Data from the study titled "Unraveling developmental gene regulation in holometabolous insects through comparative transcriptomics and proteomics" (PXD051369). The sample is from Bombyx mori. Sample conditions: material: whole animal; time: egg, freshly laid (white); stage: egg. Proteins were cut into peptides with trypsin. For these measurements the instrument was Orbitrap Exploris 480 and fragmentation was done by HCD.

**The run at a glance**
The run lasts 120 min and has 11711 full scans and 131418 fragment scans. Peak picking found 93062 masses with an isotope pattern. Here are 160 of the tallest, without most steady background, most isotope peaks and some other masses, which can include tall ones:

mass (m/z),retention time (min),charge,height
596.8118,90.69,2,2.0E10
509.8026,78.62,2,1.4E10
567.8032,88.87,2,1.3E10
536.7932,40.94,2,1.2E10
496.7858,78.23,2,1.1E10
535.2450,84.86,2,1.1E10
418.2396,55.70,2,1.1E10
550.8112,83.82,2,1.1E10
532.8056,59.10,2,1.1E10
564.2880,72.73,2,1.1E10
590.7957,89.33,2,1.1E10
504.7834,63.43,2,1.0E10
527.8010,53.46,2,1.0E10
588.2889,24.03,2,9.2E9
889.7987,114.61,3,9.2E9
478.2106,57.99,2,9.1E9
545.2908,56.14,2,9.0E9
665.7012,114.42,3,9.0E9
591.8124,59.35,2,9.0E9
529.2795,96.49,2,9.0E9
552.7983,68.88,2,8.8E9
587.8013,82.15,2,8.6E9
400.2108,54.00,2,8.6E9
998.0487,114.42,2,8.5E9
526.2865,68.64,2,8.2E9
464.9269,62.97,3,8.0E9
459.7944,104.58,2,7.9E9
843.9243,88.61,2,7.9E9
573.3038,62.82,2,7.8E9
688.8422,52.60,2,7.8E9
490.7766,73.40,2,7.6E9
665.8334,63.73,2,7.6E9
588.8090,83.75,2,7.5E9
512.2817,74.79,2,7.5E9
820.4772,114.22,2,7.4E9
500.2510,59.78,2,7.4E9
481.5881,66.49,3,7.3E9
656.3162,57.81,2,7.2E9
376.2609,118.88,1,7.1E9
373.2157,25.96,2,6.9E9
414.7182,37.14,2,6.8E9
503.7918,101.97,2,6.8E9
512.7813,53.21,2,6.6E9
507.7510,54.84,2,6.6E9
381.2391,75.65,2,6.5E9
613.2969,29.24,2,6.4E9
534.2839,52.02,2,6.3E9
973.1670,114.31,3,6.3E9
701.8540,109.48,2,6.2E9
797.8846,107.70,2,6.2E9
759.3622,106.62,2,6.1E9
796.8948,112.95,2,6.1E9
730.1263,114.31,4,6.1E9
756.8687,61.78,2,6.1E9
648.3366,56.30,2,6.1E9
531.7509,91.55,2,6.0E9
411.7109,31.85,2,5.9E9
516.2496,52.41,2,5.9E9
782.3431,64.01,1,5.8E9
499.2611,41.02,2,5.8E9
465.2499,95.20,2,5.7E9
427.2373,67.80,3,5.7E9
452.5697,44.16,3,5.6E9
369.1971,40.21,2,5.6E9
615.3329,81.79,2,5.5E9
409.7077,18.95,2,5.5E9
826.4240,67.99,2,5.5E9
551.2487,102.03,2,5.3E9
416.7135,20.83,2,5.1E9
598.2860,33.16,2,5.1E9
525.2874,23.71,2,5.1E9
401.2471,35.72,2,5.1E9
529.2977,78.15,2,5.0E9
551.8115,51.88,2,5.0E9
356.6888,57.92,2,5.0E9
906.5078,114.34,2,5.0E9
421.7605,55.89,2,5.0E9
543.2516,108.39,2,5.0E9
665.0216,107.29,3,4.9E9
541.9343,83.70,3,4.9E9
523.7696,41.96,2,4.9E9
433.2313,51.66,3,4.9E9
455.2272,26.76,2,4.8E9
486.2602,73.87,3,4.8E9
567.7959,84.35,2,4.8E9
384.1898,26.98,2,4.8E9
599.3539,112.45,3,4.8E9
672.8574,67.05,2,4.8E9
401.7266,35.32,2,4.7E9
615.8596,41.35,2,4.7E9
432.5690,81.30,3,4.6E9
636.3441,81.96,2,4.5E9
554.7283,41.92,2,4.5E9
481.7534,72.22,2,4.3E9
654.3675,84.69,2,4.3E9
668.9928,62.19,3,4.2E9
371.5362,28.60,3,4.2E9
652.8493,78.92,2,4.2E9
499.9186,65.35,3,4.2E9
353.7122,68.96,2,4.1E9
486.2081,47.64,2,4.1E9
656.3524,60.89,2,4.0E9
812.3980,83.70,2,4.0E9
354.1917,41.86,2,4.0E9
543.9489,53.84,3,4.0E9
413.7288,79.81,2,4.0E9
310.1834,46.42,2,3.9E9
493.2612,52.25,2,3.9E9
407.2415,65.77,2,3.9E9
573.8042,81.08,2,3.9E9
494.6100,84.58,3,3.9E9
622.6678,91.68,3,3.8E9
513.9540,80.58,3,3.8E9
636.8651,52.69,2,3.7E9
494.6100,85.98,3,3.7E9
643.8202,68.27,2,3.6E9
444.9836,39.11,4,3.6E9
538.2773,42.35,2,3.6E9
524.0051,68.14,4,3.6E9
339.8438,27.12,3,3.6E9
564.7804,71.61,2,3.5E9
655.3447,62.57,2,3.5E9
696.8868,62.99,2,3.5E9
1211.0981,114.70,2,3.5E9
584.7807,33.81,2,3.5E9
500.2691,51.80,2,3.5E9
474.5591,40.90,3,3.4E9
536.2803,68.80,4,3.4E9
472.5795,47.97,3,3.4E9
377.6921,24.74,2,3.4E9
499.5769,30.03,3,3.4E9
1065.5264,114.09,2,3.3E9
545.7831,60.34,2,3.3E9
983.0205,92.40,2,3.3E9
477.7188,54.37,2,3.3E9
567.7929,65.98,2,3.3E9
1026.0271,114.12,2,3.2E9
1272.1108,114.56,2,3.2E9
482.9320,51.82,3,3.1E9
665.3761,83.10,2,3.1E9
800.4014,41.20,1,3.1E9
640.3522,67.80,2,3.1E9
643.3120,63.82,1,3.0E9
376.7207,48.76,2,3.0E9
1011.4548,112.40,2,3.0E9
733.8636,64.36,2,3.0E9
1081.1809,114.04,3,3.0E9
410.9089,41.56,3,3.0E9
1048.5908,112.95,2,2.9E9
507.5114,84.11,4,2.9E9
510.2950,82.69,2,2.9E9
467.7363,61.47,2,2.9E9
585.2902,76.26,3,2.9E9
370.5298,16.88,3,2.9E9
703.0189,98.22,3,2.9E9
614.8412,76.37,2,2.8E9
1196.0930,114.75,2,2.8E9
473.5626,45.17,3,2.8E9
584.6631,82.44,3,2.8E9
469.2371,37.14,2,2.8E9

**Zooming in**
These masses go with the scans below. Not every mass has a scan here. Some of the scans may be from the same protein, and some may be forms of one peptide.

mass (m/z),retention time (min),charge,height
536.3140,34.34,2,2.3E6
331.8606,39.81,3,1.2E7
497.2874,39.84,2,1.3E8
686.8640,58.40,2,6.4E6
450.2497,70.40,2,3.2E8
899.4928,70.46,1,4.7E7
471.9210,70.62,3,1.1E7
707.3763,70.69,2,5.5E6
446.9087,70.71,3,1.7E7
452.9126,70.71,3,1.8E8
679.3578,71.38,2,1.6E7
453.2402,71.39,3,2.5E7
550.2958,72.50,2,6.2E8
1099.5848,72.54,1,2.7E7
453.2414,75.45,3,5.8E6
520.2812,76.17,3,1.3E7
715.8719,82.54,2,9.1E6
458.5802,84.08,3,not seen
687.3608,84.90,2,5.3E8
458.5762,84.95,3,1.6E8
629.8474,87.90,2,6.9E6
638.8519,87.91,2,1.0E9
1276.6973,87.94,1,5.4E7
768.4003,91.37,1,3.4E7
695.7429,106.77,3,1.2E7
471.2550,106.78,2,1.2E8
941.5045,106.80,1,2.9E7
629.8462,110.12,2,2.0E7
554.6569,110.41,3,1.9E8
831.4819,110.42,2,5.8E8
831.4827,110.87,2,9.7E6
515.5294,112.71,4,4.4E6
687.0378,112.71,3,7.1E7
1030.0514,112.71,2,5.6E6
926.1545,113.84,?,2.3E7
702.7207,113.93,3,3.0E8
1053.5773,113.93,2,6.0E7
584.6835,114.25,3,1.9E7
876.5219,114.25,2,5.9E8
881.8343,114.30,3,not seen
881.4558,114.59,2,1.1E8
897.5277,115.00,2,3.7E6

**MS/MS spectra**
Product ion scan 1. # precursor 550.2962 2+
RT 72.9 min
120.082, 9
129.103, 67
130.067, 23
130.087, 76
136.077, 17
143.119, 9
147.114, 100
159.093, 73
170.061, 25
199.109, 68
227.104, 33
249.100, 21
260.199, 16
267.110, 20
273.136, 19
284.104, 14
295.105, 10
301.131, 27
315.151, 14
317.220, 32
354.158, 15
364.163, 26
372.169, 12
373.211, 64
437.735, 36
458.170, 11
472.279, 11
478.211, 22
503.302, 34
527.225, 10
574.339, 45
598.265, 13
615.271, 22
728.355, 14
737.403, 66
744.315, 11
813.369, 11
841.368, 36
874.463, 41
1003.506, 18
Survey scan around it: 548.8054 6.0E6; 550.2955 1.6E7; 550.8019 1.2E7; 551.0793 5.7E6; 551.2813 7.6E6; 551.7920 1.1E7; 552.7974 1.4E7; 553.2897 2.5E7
Explained peaks:
147.114 y1
373.211 y3
472.279 y4
301.131 b2
129.103 y1-18
130.087 y1-17
284.104 b2-17
273.136 a2
159.093 imm W
Call: WNDLVVPEK (0.99)

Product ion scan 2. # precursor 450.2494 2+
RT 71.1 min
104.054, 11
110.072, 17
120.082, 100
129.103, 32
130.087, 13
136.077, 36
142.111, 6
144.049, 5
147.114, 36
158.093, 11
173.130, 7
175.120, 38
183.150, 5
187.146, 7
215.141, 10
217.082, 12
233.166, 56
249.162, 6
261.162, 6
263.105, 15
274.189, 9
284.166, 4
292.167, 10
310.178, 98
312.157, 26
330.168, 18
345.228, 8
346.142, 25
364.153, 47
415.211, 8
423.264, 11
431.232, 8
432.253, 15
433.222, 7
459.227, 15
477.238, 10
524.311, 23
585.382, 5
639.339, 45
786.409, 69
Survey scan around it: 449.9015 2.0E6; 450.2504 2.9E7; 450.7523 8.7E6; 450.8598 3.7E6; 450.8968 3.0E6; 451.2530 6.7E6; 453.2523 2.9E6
Explained peaks:
147.114 y1
310.178 y2
423.264 y3
524.311 y4
639.339 y5
786.409 y6
261.162 b2
477.238 b4
129.103 y1-18
130.087 y1-17
292.167 y2-18
459.227 b4-18
233.166 a2
187.146 int(TI-28)
215.141 int(TI)
217.082 int(DT)
263.105 int(FD)
312.157 int(DTI-18)
330.168 int(DTI)
346.142 int(FDT-18)
364.153 int(FDT)
120.082 imm F
136.077 imm Y
Call: IFDTIYK (0.99)

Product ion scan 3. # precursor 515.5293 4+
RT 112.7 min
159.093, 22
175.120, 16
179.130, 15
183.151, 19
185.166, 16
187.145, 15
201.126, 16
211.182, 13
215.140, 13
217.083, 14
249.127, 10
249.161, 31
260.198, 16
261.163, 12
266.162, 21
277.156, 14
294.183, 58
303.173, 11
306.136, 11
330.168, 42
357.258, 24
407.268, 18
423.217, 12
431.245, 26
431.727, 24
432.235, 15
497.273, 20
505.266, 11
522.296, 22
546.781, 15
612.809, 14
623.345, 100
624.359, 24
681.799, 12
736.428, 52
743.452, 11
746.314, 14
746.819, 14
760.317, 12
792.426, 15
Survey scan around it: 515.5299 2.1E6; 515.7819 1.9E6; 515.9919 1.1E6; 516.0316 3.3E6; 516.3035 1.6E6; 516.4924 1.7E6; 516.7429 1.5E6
Explained peaks:
294.183 y2
407.268 y3
522.296 y4
623.345 y5
736.428 y6
266.162 b2
303.173 b5^2+
431.727 b7^2+
505.266 b8^2+
612.809 b10^2+
277.156 y2-17
423.217 b7-17^2+
546.781 b9-18^2+
187.145 int(IT-28)
215.140 int(IT)
217.083 int(TD)
249.127 int(FT)
261.163 int(IF)
330.168 int(ITD)
Call: HKPELQEFTNVITDIFK (0.99)

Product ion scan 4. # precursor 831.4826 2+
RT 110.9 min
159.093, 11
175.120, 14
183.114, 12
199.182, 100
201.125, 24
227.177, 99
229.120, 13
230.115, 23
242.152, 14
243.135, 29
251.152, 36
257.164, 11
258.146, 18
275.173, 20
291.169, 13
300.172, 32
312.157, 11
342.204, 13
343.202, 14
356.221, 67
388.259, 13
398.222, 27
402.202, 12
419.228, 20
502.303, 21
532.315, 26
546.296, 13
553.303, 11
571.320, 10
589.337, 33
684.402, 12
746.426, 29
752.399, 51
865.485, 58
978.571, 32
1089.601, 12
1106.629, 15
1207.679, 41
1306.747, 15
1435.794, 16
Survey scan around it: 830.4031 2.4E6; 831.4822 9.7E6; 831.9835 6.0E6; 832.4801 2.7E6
Explained peaks:
275.173 y2
388.259 y3
502.303 y4
589.337 y5
752.399 y6
865.485 y7
978.571 y8
1106.629 y9
1207.679 y10
1306.747 y11
1435.794 y12
227.177 b2
356.221 b3
684.402 b6
257.164 y2-18
258.146 y2-17
571.320 y5-18
1089.601 y9-17
199.182 a2
183.114 int(VT-18)
201.125 int(VT)
229.120 int(EV)
230.115 int(TQ)
242.152 int(QI)
243.135 int(LE)
342.204 int(LEV)
343.202 int(TQI)
Call: ILEVTQILYSNIQK (0.99)

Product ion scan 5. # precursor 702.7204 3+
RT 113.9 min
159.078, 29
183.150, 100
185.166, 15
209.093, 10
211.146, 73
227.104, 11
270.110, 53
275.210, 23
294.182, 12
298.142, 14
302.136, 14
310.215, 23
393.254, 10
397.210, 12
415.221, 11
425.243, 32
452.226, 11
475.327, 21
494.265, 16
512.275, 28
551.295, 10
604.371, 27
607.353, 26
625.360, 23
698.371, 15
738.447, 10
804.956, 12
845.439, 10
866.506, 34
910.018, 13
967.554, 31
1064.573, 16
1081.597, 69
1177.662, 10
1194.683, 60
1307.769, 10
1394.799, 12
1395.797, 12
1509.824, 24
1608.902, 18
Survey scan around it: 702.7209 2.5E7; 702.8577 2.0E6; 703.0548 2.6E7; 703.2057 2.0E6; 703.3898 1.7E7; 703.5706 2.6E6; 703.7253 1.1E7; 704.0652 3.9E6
Explained peaks:
275.210 y2
475.327 y4
604.371 y5
866.506 y7
967.554 y8
1081.597 y9
1194.683 y10
1307.769 y11
1394.799 y12
1509.824 y13
1608.902 y14
804.956 y14^2+
910.018 y16^2+
159.078 b2
425.243 y7-17^2+
1064.573 y9-17
1177.662 y10-17
270.110 b3-18
183.150 int(PI-28)
209.093 int(EP-18)
211.146 int(PI)
227.104 int(EP)
302.136 int(VDS)
310.215 int(PIV)
415.221 int(IVDS)
512.275 int(PIVDS)
625.360 int(PIVDSI)
1395.797 y12 iso1
Call: GTEPIVDSIINTYVETVKK (0.99)

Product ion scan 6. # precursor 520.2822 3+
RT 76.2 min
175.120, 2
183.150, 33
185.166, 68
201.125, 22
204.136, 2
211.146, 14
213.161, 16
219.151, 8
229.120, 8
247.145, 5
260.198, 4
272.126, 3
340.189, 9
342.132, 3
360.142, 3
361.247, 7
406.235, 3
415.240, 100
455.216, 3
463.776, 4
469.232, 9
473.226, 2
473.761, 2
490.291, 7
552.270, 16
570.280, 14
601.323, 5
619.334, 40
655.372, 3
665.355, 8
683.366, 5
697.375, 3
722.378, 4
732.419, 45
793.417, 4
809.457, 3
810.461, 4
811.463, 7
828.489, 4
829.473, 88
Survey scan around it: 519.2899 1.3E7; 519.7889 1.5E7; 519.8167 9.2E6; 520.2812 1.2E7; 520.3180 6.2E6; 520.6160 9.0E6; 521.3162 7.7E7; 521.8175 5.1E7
Explained peaks:
809.457 y6
473.761 y7^2+
229.120 b2
201.125 a2
Call: DLAEAIHSYVQK[Carbamidomethyl]K (0.25) or DLAEAIHSYVQKK[Carbamidomethyl] (0.10)

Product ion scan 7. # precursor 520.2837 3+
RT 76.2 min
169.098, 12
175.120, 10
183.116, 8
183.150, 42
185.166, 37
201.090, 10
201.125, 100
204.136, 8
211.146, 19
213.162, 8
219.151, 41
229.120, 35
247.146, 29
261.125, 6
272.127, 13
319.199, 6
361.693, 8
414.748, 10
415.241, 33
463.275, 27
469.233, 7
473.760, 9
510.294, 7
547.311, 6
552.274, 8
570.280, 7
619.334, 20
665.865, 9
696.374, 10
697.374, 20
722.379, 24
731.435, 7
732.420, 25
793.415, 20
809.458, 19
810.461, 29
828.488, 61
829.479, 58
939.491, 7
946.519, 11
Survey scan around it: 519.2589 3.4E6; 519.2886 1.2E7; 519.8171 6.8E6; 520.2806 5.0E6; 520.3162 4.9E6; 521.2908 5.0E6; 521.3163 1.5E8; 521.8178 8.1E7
Explained peaks:
809.458 y6
946.519 y7
473.760 y7^2+
665.865 y11^2+
229.120 b2
201.125 a2
272.127 int(AEA)
Call: DLAEAIHSYVQK[Carbamidomethyl]K (0.25) or DLAEAIHSYVQKK[Carbamidomethyl] (0.15)

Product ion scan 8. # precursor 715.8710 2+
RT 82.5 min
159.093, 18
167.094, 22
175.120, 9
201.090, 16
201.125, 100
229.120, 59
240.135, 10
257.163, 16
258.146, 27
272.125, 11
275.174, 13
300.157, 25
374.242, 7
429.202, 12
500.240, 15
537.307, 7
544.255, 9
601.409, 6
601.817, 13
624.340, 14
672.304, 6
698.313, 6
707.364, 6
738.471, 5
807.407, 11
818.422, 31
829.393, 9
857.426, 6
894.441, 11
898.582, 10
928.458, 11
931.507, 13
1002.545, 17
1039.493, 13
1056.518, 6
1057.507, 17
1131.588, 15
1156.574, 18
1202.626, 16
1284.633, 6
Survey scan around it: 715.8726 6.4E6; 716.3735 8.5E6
Explained peaks:
275.174 y2
374.242 y3
537.307 y4
624.340 y5
818.422 y6
931.507 y7
1002.545 y8
1131.588 y9
1202.626 y10
601.817 y10^2+
229.120 b2
300.157 b3
429.202 b4
500.240 b5
807.407 b7
894.441 b8
1057.507 b9
1156.574 b10
1284.633 b11
257.163 y2-18
258.146 y2-17
1039.493 b9-18
201.125 a2
707.364 precursor-17^2+
201.090 int(AE)
272.125 int(AEA)
544.255 int(H[Carbamidomethyl]SYV)
Call: DLAEAIH[Carbamidomethyl]SYVQK (0.90)

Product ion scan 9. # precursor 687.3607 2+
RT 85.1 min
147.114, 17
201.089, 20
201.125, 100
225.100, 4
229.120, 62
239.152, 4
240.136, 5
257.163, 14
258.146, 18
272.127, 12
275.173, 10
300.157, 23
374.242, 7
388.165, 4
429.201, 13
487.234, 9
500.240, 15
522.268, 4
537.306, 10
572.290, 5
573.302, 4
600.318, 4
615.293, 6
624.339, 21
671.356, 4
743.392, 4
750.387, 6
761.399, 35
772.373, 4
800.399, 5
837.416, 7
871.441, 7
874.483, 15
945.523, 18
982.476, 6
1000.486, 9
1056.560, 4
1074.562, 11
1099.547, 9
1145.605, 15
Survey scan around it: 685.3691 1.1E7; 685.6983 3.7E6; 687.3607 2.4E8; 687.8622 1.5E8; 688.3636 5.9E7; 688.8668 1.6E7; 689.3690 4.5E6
Against scan 8, the neutral mass is about 57.02 Da lighter. The peaks in common include scan 8's b2, b3, b4, b5, y2, y3, y4 and y5. Shifted by that mass: scan 8's b7 to 750.387, b8 to 837.416, b9 to 1000.486, b10 to 1099.547, y6 to 761.399.
Explained peaks:
147.114 y1
275.173 y2
374.242 y3
537.306 y4
624.339 y5
761.399 y6
874.483 y7
945.523 y8
1074.562 y9
1145.605 y10
573.302 y10^2+
229.120 b2
300.157 b3
429.201 b4
500.240 b5
750.387 b7
837.416 b8
1000.486 b9
1099.547 b10
257.163 y2-18
258.146 y2-17
743.392 y6-18
1056.560 y9-18
982.476 b9-18
201.125 a2
201.089 int(AE)
225.100 int(HS)
272.127 int(AEA)
388.165 int(HSY)
487.234 int(HSYV)
Call: DLAEAIHSYVQK (0.99)

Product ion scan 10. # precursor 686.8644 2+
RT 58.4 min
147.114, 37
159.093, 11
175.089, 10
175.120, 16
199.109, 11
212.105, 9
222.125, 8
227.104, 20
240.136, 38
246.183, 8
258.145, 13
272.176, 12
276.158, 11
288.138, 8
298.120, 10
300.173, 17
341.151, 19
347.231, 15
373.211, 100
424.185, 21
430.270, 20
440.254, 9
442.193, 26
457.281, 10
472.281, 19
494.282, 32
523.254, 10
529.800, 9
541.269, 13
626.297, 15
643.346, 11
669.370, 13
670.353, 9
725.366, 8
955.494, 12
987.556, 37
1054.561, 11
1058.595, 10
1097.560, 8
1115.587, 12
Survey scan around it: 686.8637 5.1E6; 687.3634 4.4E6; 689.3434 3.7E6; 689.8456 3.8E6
Relative to scan 1, this peptide measures about 273.14 Da heavier. Recurring here: that scan's y1, y3 and y4.
Explained peaks:
147.114 y1
276.158 y2
373.211 y3
472.281 y4
1115.587 y9
258.145 b2
1097.560 b9
240.136 b2-18
159.093 imm W
Call: EKW[Oxidation]NDLVVPEK (0.55)

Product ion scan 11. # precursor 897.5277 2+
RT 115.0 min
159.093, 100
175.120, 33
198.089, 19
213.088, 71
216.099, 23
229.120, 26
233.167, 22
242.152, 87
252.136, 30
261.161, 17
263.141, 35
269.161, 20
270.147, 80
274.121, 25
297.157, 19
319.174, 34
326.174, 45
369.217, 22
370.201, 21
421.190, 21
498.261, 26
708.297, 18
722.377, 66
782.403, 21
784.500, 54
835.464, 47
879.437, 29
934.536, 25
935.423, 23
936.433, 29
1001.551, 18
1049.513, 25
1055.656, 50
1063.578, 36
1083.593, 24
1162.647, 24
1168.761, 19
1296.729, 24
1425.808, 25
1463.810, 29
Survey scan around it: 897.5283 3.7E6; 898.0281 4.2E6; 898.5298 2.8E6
Explained peaks:
784.500 y7
1055.656 y10
270.147 b2
369.217 b3
498.261 b4
252.136 b2-18
722.377 b6-17
242.152 a2
Call: [Acetyl]-NIVEQISALPILSNLK (0.30)

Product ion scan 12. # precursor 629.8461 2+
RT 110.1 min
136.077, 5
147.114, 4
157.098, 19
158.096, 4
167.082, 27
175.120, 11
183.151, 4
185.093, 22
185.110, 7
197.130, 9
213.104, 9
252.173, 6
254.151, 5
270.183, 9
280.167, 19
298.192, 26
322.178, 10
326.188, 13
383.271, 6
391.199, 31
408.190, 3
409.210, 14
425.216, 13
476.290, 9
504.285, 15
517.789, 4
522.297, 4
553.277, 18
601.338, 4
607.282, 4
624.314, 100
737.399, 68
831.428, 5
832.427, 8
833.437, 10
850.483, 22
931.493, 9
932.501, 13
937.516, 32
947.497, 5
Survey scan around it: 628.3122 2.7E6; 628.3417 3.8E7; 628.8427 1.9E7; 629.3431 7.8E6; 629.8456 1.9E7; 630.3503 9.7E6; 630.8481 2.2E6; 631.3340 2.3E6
Explained peaks:
175.120 y1
425.216 y3
553.277 y4
624.314 y5
737.399 y6
850.483 y7
937.516 y8
517.789 y9^2+
322.178 b3
409.210 b4
522.297 b5
408.190 y3-17
607.282 y5-17
391.199 b4-18
504.285 b5-18
197.130 a2
157.098 int(PS-28)
167.082 int(PS-18)
185.093 int(PS)
136.077 imm Y
Call: [Glu->pyro-Glu]-ELPSLIAQSYR (0.75)

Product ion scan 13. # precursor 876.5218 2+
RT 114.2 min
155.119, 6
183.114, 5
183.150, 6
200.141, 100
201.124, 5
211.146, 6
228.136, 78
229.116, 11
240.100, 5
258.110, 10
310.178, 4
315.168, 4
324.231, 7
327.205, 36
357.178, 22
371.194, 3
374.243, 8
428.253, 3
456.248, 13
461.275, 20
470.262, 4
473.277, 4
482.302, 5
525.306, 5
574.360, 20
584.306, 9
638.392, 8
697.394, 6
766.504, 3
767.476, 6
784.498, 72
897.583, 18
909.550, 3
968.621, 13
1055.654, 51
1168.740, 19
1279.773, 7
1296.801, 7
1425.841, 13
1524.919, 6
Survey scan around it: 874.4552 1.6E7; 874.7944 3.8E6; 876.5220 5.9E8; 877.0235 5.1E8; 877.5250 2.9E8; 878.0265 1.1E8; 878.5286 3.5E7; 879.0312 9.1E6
Explained peaks:
374.243 y3
461.275 y4
574.360 y5
784.498 y7
897.583 y8
968.621 y9
1055.654 y10
1168.740 y11
1296.801 y12
1425.841 y13
1524.919 y14
228.136 b2
327.205 b3
456.248 b4
584.306 b5
697.394 b6
767.476 y7-17
1279.773 y12-17
310.178 b3-17
200.141 a2
428.253 a4
183.114 int(IS-18)
183.150 int(LP-28)
201.124 int(IS)
211.146 int(LP)
240.100 int(EQ-18)
258.110 int(EQ)
315.168 int(LSN)
324.231 int(LPI)
357.178 int(VEQ)
371.194 int(EQI)
470.262 int(IVEQ)
525.306 int(PILSN)
638.392 int(PILSNL)
Call: NIVEQISALPILSNLK (0.99)

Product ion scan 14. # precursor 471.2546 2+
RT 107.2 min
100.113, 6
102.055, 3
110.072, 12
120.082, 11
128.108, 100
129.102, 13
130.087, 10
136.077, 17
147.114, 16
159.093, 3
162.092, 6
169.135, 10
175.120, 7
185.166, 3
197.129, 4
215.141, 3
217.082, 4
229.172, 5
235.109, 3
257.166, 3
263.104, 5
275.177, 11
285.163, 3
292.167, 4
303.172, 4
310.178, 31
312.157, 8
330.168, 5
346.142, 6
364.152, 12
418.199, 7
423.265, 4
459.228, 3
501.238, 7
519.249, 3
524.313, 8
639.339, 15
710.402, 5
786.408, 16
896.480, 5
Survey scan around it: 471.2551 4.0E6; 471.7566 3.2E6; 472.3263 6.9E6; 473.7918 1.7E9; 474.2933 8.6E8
Compared with scan 2, this peptide measures about 42.01 Da heavier. Shared peaks include that scan's y1, y2, y3, y4, y5 and y6. Moved by the same mass: scan 2's b2 to 303.172, b4 to 519.249.
Explained peaks:
147.114 y1
310.178 y2
423.265 y3
524.313 y4
639.339 y5
786.408 y6
303.172 b2
418.199 b3
519.249 b4
129.102 y1-18
130.087 y1-17
292.167 y2-18
285.163 b2-18
501.238 b4-18
128.108 a1
275.177 a2
197.129 int(TI-18)
215.141 int(TI)
217.082 int(DT)
235.109 int(FD-28)
263.104 int(FD)
312.157 int(DTI-18)
330.168 int(DTI)
346.142 int(FDT-18)
364.152 int(FDT)
120.082 imm F
136.077 imm Y
Call: [Acetyl]-IFDTIYK (0.90)

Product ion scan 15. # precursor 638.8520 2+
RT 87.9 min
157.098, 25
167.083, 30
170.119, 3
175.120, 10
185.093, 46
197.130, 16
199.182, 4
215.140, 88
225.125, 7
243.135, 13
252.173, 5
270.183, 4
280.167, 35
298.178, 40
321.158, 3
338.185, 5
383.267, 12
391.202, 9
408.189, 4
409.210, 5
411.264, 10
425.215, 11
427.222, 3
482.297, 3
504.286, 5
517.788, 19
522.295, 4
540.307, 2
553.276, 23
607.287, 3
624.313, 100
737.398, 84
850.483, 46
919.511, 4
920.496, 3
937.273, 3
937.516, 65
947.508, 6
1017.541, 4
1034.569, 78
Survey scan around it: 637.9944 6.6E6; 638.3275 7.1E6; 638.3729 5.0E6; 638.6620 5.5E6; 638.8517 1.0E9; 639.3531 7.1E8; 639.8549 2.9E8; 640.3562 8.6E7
Explained peaks:
175.120 y1
338.185 y2
425.215 y3
553.276 y4
624.313 y5
737.398 y6
850.483 y7
937.516 y8
1034.569 y9
517.788 y9^2+
243.135 b2
427.222 b4
540.307 b5
321.158 y2-17
408.189 y3-17
607.287 y5-17
919.511 y8-18
920.496 y8-17
1017.541 y9-17
225.125 b2-18
409.210 b4-18
522.295 b5-18
215.140 a2
157.098 int(PS-28)
167.083 int(PS-18)
185.093 int(PS)
280.167 int(LPS-18)
298.178 int(LPS)
411.264 int(LPSL)
482.297 int(PSLIA)
Call: ELPSLIAQSYR (0.99)

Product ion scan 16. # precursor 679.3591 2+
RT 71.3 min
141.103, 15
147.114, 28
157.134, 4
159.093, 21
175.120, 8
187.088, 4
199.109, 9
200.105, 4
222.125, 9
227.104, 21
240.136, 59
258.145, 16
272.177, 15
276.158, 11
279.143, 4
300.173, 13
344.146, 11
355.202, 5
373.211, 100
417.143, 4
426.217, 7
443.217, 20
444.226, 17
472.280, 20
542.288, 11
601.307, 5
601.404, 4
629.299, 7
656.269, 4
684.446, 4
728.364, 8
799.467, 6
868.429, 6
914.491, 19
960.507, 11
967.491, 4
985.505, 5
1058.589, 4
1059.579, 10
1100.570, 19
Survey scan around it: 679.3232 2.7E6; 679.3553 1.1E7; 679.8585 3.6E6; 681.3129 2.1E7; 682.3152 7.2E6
Compared with scan 1, this peptide measures about 258.13 Da heavier. The peaks in common include that scan's y1, y3 and y4.
Explained peaks:
147.114 y1
276.158 y2
373.211 y3
472.280 y4
799.467 y7
914.491 y8
1100.570 y9
258.145 b2
444.226 b3
985.505 b8
355.202 y3-18
240.136 b2-18
426.217 b3-18
656.269 b5-18
868.429 b7-18
967.491 b8-18
199.109 int(PE-28)
227.104 int(PE)
344.146 int(N[Deamidated]DL)
417.143 int(WN[Deamidated]D)
443.217 int(N[Deamidated]DLV)
159.093 imm W
Call: EKWN[Deamidated]DLVVPEK (0.99)

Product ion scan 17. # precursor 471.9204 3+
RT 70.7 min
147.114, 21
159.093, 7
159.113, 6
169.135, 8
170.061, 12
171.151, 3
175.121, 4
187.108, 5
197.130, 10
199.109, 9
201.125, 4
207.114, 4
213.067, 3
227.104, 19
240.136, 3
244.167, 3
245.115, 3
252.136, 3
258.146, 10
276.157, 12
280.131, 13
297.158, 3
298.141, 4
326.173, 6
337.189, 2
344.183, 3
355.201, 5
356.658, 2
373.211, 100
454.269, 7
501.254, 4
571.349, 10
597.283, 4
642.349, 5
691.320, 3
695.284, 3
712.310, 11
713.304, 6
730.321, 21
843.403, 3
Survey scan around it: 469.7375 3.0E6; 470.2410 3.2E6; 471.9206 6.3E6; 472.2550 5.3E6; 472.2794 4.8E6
Explained peaks:
147.114 y1
276.157 y2
373.211 y3
187.108 y3^2+
571.349 y5
501.254 b3
730.321 b5
843.403 b6
258.146 y2-18
355.201 y3-18
454.269 y4-18
297.158 b2-18
298.141 b2-17
597.283 b4-18
712.310 b5-18
356.658 b5-18^2+
169.135 int(VP-28)
197.130 int(VP)
199.109 int(PE-28)
227.104 int(PE)
326.173 int(VPE)
159.093 imm W
Call: [Carbamidomethyl]-EKWNDLVVPEK (0.50) or EK[Carbamidomethyl]WNDLVVPEK (0.25)

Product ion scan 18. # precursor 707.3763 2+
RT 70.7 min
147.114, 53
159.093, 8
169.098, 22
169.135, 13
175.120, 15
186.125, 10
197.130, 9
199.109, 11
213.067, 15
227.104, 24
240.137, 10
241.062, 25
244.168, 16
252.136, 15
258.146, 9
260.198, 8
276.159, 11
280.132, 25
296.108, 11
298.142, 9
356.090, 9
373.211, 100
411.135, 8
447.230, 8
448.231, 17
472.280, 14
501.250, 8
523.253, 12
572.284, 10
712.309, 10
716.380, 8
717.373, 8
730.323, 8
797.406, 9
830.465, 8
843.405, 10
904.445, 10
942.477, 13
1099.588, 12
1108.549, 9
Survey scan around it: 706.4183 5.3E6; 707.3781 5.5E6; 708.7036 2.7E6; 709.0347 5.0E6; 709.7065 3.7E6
Explained peaks:
147.114 y1
276.159 y2
373.211 y3
472.280 y4
1099.588 y9
501.250 b3
730.323 b5
843.405 b6
942.477 b7
258.146 y2-18
298.142 b2-17
712.309 b5-18
169.135 int(VP-28)
197.130 int(VP)
199.109 int(PE-28)
227.104 int(PE)
159.093 imm W
Call: EK[Carbamidomethyl]WNDLVVPEK (0.45) or [Carbamidomethyl]-EKWNDLVVPEK (0.25)

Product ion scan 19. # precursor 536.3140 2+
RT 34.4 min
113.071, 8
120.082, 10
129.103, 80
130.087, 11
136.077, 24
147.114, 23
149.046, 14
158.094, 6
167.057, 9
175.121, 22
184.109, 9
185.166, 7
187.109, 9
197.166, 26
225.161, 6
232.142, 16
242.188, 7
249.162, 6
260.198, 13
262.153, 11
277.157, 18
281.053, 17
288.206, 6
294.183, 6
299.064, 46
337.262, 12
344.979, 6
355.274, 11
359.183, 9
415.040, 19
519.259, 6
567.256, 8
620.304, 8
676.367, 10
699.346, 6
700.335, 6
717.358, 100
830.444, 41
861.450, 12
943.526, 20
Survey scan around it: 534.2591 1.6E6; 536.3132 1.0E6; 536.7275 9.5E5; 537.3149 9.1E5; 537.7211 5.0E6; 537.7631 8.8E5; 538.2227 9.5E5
Explained peaks:
175.121 y1
262.153 y2
519.259 y4
620.304 y5
717.358 y6
359.183 y6^2+
830.444 y7
943.526 y8
242.188 b2
355.274 b3
158.094 y1-17
699.346 y6-18
700.335 y6-17
225.161 b2-17
337.262 b3-18
Call: KLLPTQESR (0.99)

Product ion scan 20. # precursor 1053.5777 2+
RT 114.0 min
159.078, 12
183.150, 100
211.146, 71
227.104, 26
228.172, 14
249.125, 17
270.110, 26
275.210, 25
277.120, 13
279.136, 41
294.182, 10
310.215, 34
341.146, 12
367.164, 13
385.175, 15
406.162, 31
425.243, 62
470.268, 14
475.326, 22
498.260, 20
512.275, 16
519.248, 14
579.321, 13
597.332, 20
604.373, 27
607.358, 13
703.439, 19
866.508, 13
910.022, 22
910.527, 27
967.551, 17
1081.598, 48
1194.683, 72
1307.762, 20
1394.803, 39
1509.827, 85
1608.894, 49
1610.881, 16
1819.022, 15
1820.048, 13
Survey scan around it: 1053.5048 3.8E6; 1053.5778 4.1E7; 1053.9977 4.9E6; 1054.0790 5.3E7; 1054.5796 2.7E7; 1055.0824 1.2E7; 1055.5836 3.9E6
Same neutral mass as scan 5, at another charge and at about the same time. The peaks in common include that scan's y8, y9, y10, y11, y12, y13, y14 and y16^2+.
Explained peaks:
275.210 y2
475.326 y4
604.373 y5
703.439 y6
866.508 y7
967.551 y8
1081.598 y9
1194.683 y10
1307.762 y11
1394.803 y12
1509.827 y13
1608.894 y14
1819.022 y16
910.022 y16^2+
159.078 b2
385.175 b4
498.260 b5
597.332 b6
270.110 b3-18
367.164 b4-18
579.321 b6-18
470.268 a5
183.150 int(PI-28)
211.146 int(PI)
227.104 int(EP)
228.172 int(VK)
310.215 int(PIV)
425.243 int(PIVD)
512.275 int(PIVDS)
910.527 y16^2+ iso1
Call: GTEPIVDSIINTYVETVKK (0.99)

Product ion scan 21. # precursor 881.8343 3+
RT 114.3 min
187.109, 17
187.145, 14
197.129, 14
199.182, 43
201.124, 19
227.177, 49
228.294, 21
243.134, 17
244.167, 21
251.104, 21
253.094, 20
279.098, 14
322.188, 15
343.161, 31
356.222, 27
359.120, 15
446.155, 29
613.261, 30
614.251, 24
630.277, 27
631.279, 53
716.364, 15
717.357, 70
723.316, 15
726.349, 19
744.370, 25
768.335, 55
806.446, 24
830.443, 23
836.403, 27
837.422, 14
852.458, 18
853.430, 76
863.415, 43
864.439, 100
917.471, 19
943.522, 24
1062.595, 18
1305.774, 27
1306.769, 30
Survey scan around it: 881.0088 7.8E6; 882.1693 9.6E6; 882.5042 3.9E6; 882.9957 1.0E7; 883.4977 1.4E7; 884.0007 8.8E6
Explained peaks:
717.357 y6
830.443 y7
943.522 y8
806.446 y20^3+
227.177 b2
356.222 b3
199.182 a2
Call: ILEVTQILYSNIQK[Carbamidomethyl]LLPTQESR (0.35)

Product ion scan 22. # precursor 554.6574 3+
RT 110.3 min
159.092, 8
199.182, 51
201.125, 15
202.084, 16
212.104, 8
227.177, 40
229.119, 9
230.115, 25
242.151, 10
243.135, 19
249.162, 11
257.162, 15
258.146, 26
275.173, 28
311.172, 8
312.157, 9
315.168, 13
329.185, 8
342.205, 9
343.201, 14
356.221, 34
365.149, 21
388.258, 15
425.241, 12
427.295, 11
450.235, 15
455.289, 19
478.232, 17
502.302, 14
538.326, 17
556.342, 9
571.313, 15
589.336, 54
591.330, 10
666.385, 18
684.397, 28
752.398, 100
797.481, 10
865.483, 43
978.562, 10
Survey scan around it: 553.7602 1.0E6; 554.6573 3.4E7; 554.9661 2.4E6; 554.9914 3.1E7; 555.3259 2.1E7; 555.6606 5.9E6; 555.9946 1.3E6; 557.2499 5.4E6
The same neutral mass as scan 4, at another charge. Recurring here: scan 4's b6, y2, y3, y4, y5, y6, y7 and y8.
Explained peaks:
275.173 y2
388.258 y3
502.302 y4
589.336 y5
752.398 y6
865.483 y7
978.562 y8
227.177 b2
356.221 b3
455.289 b4
556.342 b5
684.397 b6
797.481 b7
257.162 y2-18
258.146 y2-17
538.326 b5-18
666.385 b6-18
199.182 a2
427.295 a4
201.125 int(VT)
202.084 int(SN)
212.104 int(TQ-18)
229.119 int(EV)
230.115 int(TQ)
242.151 int(QI)
243.135 int(LE)
311.172 int(VTQ-18)
315.168 int(SNI)
329.185 int(VTQ)
342.205 int(LEV)
343.201 int(TQI)
365.149 int(YSN)
478.232 int(LYSN)
Call: ILEVTQILYSNIQK (0.99)

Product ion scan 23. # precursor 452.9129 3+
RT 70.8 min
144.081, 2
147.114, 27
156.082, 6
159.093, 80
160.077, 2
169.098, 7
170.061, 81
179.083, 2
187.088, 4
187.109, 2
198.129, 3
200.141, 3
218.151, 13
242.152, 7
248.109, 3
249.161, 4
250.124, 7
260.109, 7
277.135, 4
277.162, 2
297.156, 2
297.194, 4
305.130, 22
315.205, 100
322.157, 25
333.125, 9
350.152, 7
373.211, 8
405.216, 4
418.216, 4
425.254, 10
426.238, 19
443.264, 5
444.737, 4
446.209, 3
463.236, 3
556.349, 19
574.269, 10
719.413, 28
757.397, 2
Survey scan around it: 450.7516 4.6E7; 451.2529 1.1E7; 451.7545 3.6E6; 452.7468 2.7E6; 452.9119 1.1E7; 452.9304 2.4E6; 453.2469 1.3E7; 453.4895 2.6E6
Explained peaks:
147.114 y1
373.211 y3
187.109 y3^2+
159.093 imm W
Call: EKWNDLVVPEK (0.55)

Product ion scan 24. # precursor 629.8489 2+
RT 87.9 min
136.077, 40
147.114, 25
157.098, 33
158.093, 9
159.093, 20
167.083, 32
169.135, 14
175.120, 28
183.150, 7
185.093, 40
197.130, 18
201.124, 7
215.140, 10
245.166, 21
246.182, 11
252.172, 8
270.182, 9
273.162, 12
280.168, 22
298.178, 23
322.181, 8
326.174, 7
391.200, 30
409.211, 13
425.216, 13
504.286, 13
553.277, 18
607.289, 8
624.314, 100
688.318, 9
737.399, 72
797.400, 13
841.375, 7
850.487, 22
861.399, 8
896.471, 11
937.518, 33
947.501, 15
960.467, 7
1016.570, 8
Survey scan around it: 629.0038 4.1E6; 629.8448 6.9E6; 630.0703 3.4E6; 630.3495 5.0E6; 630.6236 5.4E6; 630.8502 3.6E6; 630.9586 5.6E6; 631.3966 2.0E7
Relative to scan 15, the neutral mass is about 18.01 Da lighter. Shared peaks include scan 15's y1, y3, y4, y5, y6, y7 and y8. Moved by the same mass: scan 15's b4 to 409.211.
Explained peaks:
175.120 y1
425.216 y3
553.277 y4
624.314 y5
737.399 y6
850.487 y7
937.518 y8
322.181 b3
409.211 b4
158.093 y1-17
607.289 y5-17
391.200 b4-18
504.286 b5-18
197.130 a2
157.098 int(PS-28)
167.083 int(PS-18)
185.093 int(PS)
201.124 int(SL)
280.168 int(LPS-18)
298.178 int(LPS)
136.077 imm Y
Call: [Glu->pyro-Glu]-ELPSLIAQSYR (0.75)

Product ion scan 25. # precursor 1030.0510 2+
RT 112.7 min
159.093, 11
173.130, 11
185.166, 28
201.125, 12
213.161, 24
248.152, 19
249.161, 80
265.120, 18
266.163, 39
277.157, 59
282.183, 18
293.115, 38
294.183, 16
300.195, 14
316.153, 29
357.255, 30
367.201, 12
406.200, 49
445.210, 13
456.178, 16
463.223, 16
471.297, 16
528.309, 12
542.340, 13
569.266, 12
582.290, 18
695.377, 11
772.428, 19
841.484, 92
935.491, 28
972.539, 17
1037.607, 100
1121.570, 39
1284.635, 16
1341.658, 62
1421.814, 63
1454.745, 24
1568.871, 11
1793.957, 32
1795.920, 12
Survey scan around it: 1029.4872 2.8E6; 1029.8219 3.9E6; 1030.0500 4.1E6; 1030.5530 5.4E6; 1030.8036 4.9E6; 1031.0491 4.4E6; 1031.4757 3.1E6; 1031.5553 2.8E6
Explained peaks:
294.183 y2
1454.745 y12
1793.957 y15
266.163 b2
277.157 y2-17
248.152 b2-18
Call: HKPELQEFTNVITDIFK (0.60)

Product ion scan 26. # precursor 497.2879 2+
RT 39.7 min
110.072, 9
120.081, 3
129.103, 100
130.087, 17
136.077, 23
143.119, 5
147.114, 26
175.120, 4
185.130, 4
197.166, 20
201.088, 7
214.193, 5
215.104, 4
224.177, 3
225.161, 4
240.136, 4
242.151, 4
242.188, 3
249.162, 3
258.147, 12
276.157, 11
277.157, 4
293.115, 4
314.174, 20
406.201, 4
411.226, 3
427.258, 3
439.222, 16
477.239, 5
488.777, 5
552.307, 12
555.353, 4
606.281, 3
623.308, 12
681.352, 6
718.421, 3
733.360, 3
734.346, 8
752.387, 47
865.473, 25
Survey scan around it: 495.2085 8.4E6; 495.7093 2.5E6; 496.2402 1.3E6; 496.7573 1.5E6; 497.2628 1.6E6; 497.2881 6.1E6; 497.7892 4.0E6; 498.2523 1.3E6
Explained peaks:
147.114 y1
276.157 y2
439.222 y3
552.307 y4
681.352 y5
752.387 y6
865.473 y7
242.188 b2
555.353 b5
718.421 b6
129.103 y1-18
130.087 y1-17
258.147 y2-18
224.177 b2-18
225.161 b2-17
214.193 a2
488.777 precursor-17^2+
185.130 int(IA)
201.088 int(AE)
249.162 int(LY-28)
277.157 int(LY)
293.115 int(YE)
314.174 int(IAE)
406.201 int(ELY)
427.258 int(IAEL)
477.239 int(AELY)
136.077 imm Y
Call: KIAELYEK (0.99)

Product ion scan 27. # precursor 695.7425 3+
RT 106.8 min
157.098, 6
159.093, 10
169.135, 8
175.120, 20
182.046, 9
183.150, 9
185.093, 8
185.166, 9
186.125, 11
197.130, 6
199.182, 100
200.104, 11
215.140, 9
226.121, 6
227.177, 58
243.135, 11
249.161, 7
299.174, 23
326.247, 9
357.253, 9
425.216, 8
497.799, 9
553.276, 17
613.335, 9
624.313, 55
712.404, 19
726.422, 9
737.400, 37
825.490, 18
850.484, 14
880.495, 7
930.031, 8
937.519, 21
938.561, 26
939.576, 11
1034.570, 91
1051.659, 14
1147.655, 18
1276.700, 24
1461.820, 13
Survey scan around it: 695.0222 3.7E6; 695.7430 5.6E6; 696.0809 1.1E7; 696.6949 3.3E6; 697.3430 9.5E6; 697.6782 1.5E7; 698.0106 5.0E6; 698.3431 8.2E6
Relative to scan 15, this peptide measures about 808.52 Da heavier. Shared peaks include scan 15's y1, y3, y4, y5, y6, y7, y8 and y9. Moved by the same mass: that scan's b2 to 1051.659 (b9 here).
Explained peaks:
175.120 y1
425.216 y3
553.276 y4
624.313 y5
737.400 y6
850.484 y7
937.519 y8
1034.570 y9
1147.655 y10
1276.700 y11
1461.820 y12
880.495 y15^2+
930.031 y16^2+
227.177 b2
326.247 b3
1051.659 b9
199.182 a2
157.098 int(PS-28)
185.093 int(PS)
200.104 int(AQ)
215.140 int(EL-28)
243.135 int(EL)
299.174 int(VAQ)
Call: IIVAQVK[Carbamidomethyl]ELPSLIAQSYR (0.90)

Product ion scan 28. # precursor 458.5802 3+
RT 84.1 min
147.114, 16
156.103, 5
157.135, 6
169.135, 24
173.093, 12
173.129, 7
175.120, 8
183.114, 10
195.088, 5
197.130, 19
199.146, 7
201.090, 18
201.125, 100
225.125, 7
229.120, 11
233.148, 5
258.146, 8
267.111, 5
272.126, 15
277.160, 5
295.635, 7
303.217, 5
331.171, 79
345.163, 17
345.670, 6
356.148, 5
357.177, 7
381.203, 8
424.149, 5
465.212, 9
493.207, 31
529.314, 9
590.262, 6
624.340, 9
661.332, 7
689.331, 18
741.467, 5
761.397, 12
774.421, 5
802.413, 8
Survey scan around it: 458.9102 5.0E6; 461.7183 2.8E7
Same neutral mass as scan 9, at another charge. Shared peaks include scan 9's b2, y1, y5 and y6.
Explained peaks:
147.114 y1
624.340 y5
761.397 y6
381.203 y6^2+
229.120 b2
258.146 y2-17
201.125 a2
272.126 int(AEA)
Call: DLAEAIHSYVQK (0.90)

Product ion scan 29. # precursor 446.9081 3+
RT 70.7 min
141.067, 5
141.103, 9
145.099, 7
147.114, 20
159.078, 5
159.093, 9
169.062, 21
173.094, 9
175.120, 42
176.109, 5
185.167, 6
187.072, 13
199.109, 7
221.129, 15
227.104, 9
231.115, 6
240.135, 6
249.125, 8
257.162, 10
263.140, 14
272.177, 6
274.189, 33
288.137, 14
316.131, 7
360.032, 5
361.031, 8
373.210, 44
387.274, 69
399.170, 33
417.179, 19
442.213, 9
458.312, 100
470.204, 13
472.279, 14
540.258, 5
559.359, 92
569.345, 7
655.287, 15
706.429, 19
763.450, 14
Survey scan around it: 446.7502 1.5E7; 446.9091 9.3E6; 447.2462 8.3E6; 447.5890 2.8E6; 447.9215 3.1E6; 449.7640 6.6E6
Explained peaks:
147.114 y1
373.210 y3
472.279 y4
240.135 b2
540.258 b4
655.287 b5
159.093 imm W
Call: [Glu->pyro-Glu]-EKWNDLVVPEK (0.25)

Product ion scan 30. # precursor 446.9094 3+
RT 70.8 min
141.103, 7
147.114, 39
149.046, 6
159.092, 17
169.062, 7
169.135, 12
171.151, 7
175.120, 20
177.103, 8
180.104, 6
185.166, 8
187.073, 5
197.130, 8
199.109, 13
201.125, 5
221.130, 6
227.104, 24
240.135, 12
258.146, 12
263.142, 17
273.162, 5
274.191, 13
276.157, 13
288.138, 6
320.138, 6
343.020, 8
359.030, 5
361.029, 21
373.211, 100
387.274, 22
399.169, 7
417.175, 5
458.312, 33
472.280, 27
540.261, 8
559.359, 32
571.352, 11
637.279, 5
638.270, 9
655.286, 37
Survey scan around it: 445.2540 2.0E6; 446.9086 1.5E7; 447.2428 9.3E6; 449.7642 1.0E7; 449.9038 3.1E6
Against scan 16, the neutral mass is about 19.00 Da lighter. Recurring here: scan 16's y1, y2, y3 and y4.
Explained peaks:
147.114 y1
276.157 y2
373.211 y3
472.280 y4
571.352 y5
240.135 b2
540.261 b4
655.286 b5
258.146 y2-18
637.279 b5-18
169.135 int(VP-28)
197.130 int(VP)
199.109 int(PE-28)
227.104 int(PE)
159.092 imm W
Call: [Glu->pyro-Glu]-EKWNDLVVPEK (0.70)

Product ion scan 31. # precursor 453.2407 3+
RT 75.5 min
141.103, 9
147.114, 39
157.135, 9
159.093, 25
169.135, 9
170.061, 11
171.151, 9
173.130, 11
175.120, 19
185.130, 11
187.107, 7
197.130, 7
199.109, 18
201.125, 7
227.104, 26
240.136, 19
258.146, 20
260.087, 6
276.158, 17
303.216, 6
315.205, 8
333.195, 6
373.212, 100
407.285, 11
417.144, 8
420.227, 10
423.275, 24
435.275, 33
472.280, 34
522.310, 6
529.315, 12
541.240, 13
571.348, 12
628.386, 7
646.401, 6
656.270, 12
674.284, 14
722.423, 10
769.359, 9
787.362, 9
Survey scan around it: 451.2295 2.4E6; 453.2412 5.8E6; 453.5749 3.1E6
The same neutral mass as scan 16, in a different charge state, but 4 min later. The peaks in common include that scan's b2, y1, y2, y3 and y4.
Explained peaks:
147.114 y1
276.158 y2
373.212 y3
187.107 y3^2+
472.280 y4
571.348 y5
258.146 b2
674.284 b5
787.362 b6
240.136 b2-18
541.240 b4-18
656.270 b5-18
769.359 b6-18
169.135 int(VP-28)
197.130 int(VP)
199.109 int(PE-28)
227.104 int(PE)
417.144 int(WN[Deamidated]D)
159.093 imm W
Call: EKWN[Deamidated]DLVVPEK (0.98)

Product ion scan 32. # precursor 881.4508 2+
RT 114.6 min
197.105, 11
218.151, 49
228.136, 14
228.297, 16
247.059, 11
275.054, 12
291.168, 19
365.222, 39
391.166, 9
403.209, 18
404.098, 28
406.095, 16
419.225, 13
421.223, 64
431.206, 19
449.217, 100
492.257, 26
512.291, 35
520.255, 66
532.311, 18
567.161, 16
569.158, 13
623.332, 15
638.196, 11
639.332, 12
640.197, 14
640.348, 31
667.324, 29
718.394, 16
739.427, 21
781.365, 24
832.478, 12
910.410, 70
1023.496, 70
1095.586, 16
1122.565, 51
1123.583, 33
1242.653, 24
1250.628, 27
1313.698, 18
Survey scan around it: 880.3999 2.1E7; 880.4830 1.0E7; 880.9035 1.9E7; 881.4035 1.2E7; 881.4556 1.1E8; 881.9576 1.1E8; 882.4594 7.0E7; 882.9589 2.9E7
Explained peaks:
218.151 y2
365.222 y3
512.291 y4
640.348 y5
1095.586 y9
1242.653 y10
1313.698 y11
449.217 b4
520.255 b5
667.324 b6
781.365 b7
910.410 b8
1023.496 b9
1122.565 b10
1250.628 b11
431.206 b4-18
421.223 a4
492.257 a5
639.332 a6
228.136 int(VQ)
391.166 int(FNE)
Call: [Glu->pyro-Glu]-ELSHAFNEIVQFFAK (0.35)

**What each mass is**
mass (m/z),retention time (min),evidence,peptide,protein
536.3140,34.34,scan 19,KLLPTQESR,Apolipophorins (A0A8R2AKU9)
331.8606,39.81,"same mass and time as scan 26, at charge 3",KIAELYEK,Apolipophorins (A0A8R2AKU9)
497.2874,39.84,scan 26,KIAELYEK,Apolipophorins (A0A8R2AKU9)
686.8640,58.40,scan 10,EKW[Oxidation]NDLVVPEK (uncertain),"Apolipophorins (A0A8R2AKU9), if the peptide is right"
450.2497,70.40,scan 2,IFDTIYK,Apolipophorins (A0A8R2AKU9)
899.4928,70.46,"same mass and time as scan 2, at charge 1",IFDTIYK,Apolipophorins (A0A8R2AKU9)
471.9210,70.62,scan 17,[Carbamidomethyl]-EKWNDLVVPEK (only a guess),"Apolipophorins (A0A8R2AKU9), if the peptide is right"
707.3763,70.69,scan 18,EK[Carbamidomethyl]WNDLVVPEK (only a guess),"Apolipophorins (A0A8R2AKU9), if the peptide is right"
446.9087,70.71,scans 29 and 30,[Glu->pyro-Glu]-EKWNDLVVPEK (uncertain),"Apolipophorins (A0A8R2AKU9), if the peptide is right"
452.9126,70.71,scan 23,EKWNDLVVPEK (uncertain),"Apolipophorins (A0A8R2AKU9), if the peptide is right"
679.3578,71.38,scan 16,EKWN[Deamidated]DLVVPEK,Apolipophorins (A0A8R2AKU9)
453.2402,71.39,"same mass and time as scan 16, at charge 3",EKWN[Deamidated]DLVVPEK,Apolipophorins (A0A8R2AKU9)
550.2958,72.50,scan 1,WNDLVVPEK,Apolipophorins (A0A8R2AKU9)
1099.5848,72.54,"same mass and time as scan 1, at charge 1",WNDLVVPEK,Apolipophorins (A0A8R2AKU9)
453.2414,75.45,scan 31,EKWN[Deamidated]DLVVPEK,Apolipophorins (A0A8R2AKU9)
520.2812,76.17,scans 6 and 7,DLAEAIHSYVQK[Carbamidomethyl]K (only a guess),"Apolipophorins (A0A8R2AKU9), if the peptide is right"
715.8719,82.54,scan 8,DLAEAIH[Carbamidomethyl]SYVQK,Apolipophorins (A0A8R2AKU9)
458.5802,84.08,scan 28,DLAEAIHSYVQK,Apolipophorins (A0A8R2AKU9)
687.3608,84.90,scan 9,DLAEAIHSYVQK,Apolipophorins (A0A8R2AKU9)
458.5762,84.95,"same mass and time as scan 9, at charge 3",DLAEAIHSYVQK,Apolipophorins (A0A8R2AKU9)
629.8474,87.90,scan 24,[Glu->pyro-Glu]-ELPSLIAQSYR (uncertain),"Apolipophorins (A0A8R2AKU9), if the peptide is right"
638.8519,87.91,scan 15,ELPSLIAQSYR,Apolipophorins (A0A8R2AKU9)
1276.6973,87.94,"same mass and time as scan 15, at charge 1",ELPSLIAQSYR,Apolipophorins (A0A8R2AKU9)
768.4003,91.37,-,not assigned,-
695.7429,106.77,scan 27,IIVAQVK[Carbamidomethyl]ELPSLIAQSYR,Apolipophorins (A0A8R2AKU9)
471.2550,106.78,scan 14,[Acetyl]-IFDTIYK,Apolipophorins (A0A8R2AKU9)
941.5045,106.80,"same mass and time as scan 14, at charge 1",[Acetyl]-IFDTIYK,Apolipophorins (A0A8R2AKU9)
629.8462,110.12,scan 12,[Glu->pyro-Glu]-ELPSLIAQSYR (uncertain),"Apolipophorins (A0A8R2AKU9), if the peptide is right"
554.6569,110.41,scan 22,ILEVTQILYSNIQK,Apolipophorins (A0A8R2AKU9)
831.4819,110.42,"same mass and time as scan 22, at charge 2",ILEVTQILYSNIQK,Apolipophorins (A0A8R2AKU9)
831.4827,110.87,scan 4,ILEVTQILYSNIQK,Apolipophorins (A0A8R2AKU9)
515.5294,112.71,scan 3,HKPELQEFTNVITDIFK,Apolipophorins (A0A8R2AKU9)
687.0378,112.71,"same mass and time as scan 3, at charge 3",HKPELQEFTNVITDIFK,Apolipophorins (A0A8R2AKU9)
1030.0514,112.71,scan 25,HKPELQEFTNVITDIFK (uncertain),"Apolipophorins (A0A8R2AKU9), if the peptide is right"
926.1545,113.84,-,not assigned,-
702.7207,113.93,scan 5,GTEPIVDSIINTYVETVKK,Apolipophorins (A0A8R2AKU9)
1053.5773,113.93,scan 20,GTEPIVDSIINTYVETVKK,Apolipophorins (A0A8R2AKU9)
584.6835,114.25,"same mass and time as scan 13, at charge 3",NIVEQISALPILSNLK,Apolipophorins (A0A8R2AKU9)
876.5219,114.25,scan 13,NIVEQISALPILSNLK,Apolipophorins (A0A8R2AKU9)
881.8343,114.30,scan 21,ILEVTQILYSNIQK[Carbamidomethyl]LLPTQESR (only a guess),"Apolipophorins (A0A8R2AKU9), if the peptide is right"
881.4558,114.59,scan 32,[Glu->pyro-Glu]-ELSHAFNEIVQFFAK (only a guess),"Apolipophorins (A0A8R2AKU9), if the peptide is right"
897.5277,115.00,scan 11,[Acetyl]-NIVEQISALPILSNLK (only a guess),"Apolipophorins (A0A8R2AKU9), if the peptide is right"

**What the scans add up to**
- Scans 1, 2, 3, 4, 5, 8, 9, 13, 14, 15, 16, 19, 20, 22, 26, 27, 28 and 31: 12 peptides of Apolipophorins (A0A8R2AKU9). These scans cover residues 2463-2495, 2537-2553 and 2558-2636 of its 3314 residues. Scans 6, 7, 10, 11, 12, 17, 18, 21, 23, 24, 25, 29, 30 and 32 may belong here too.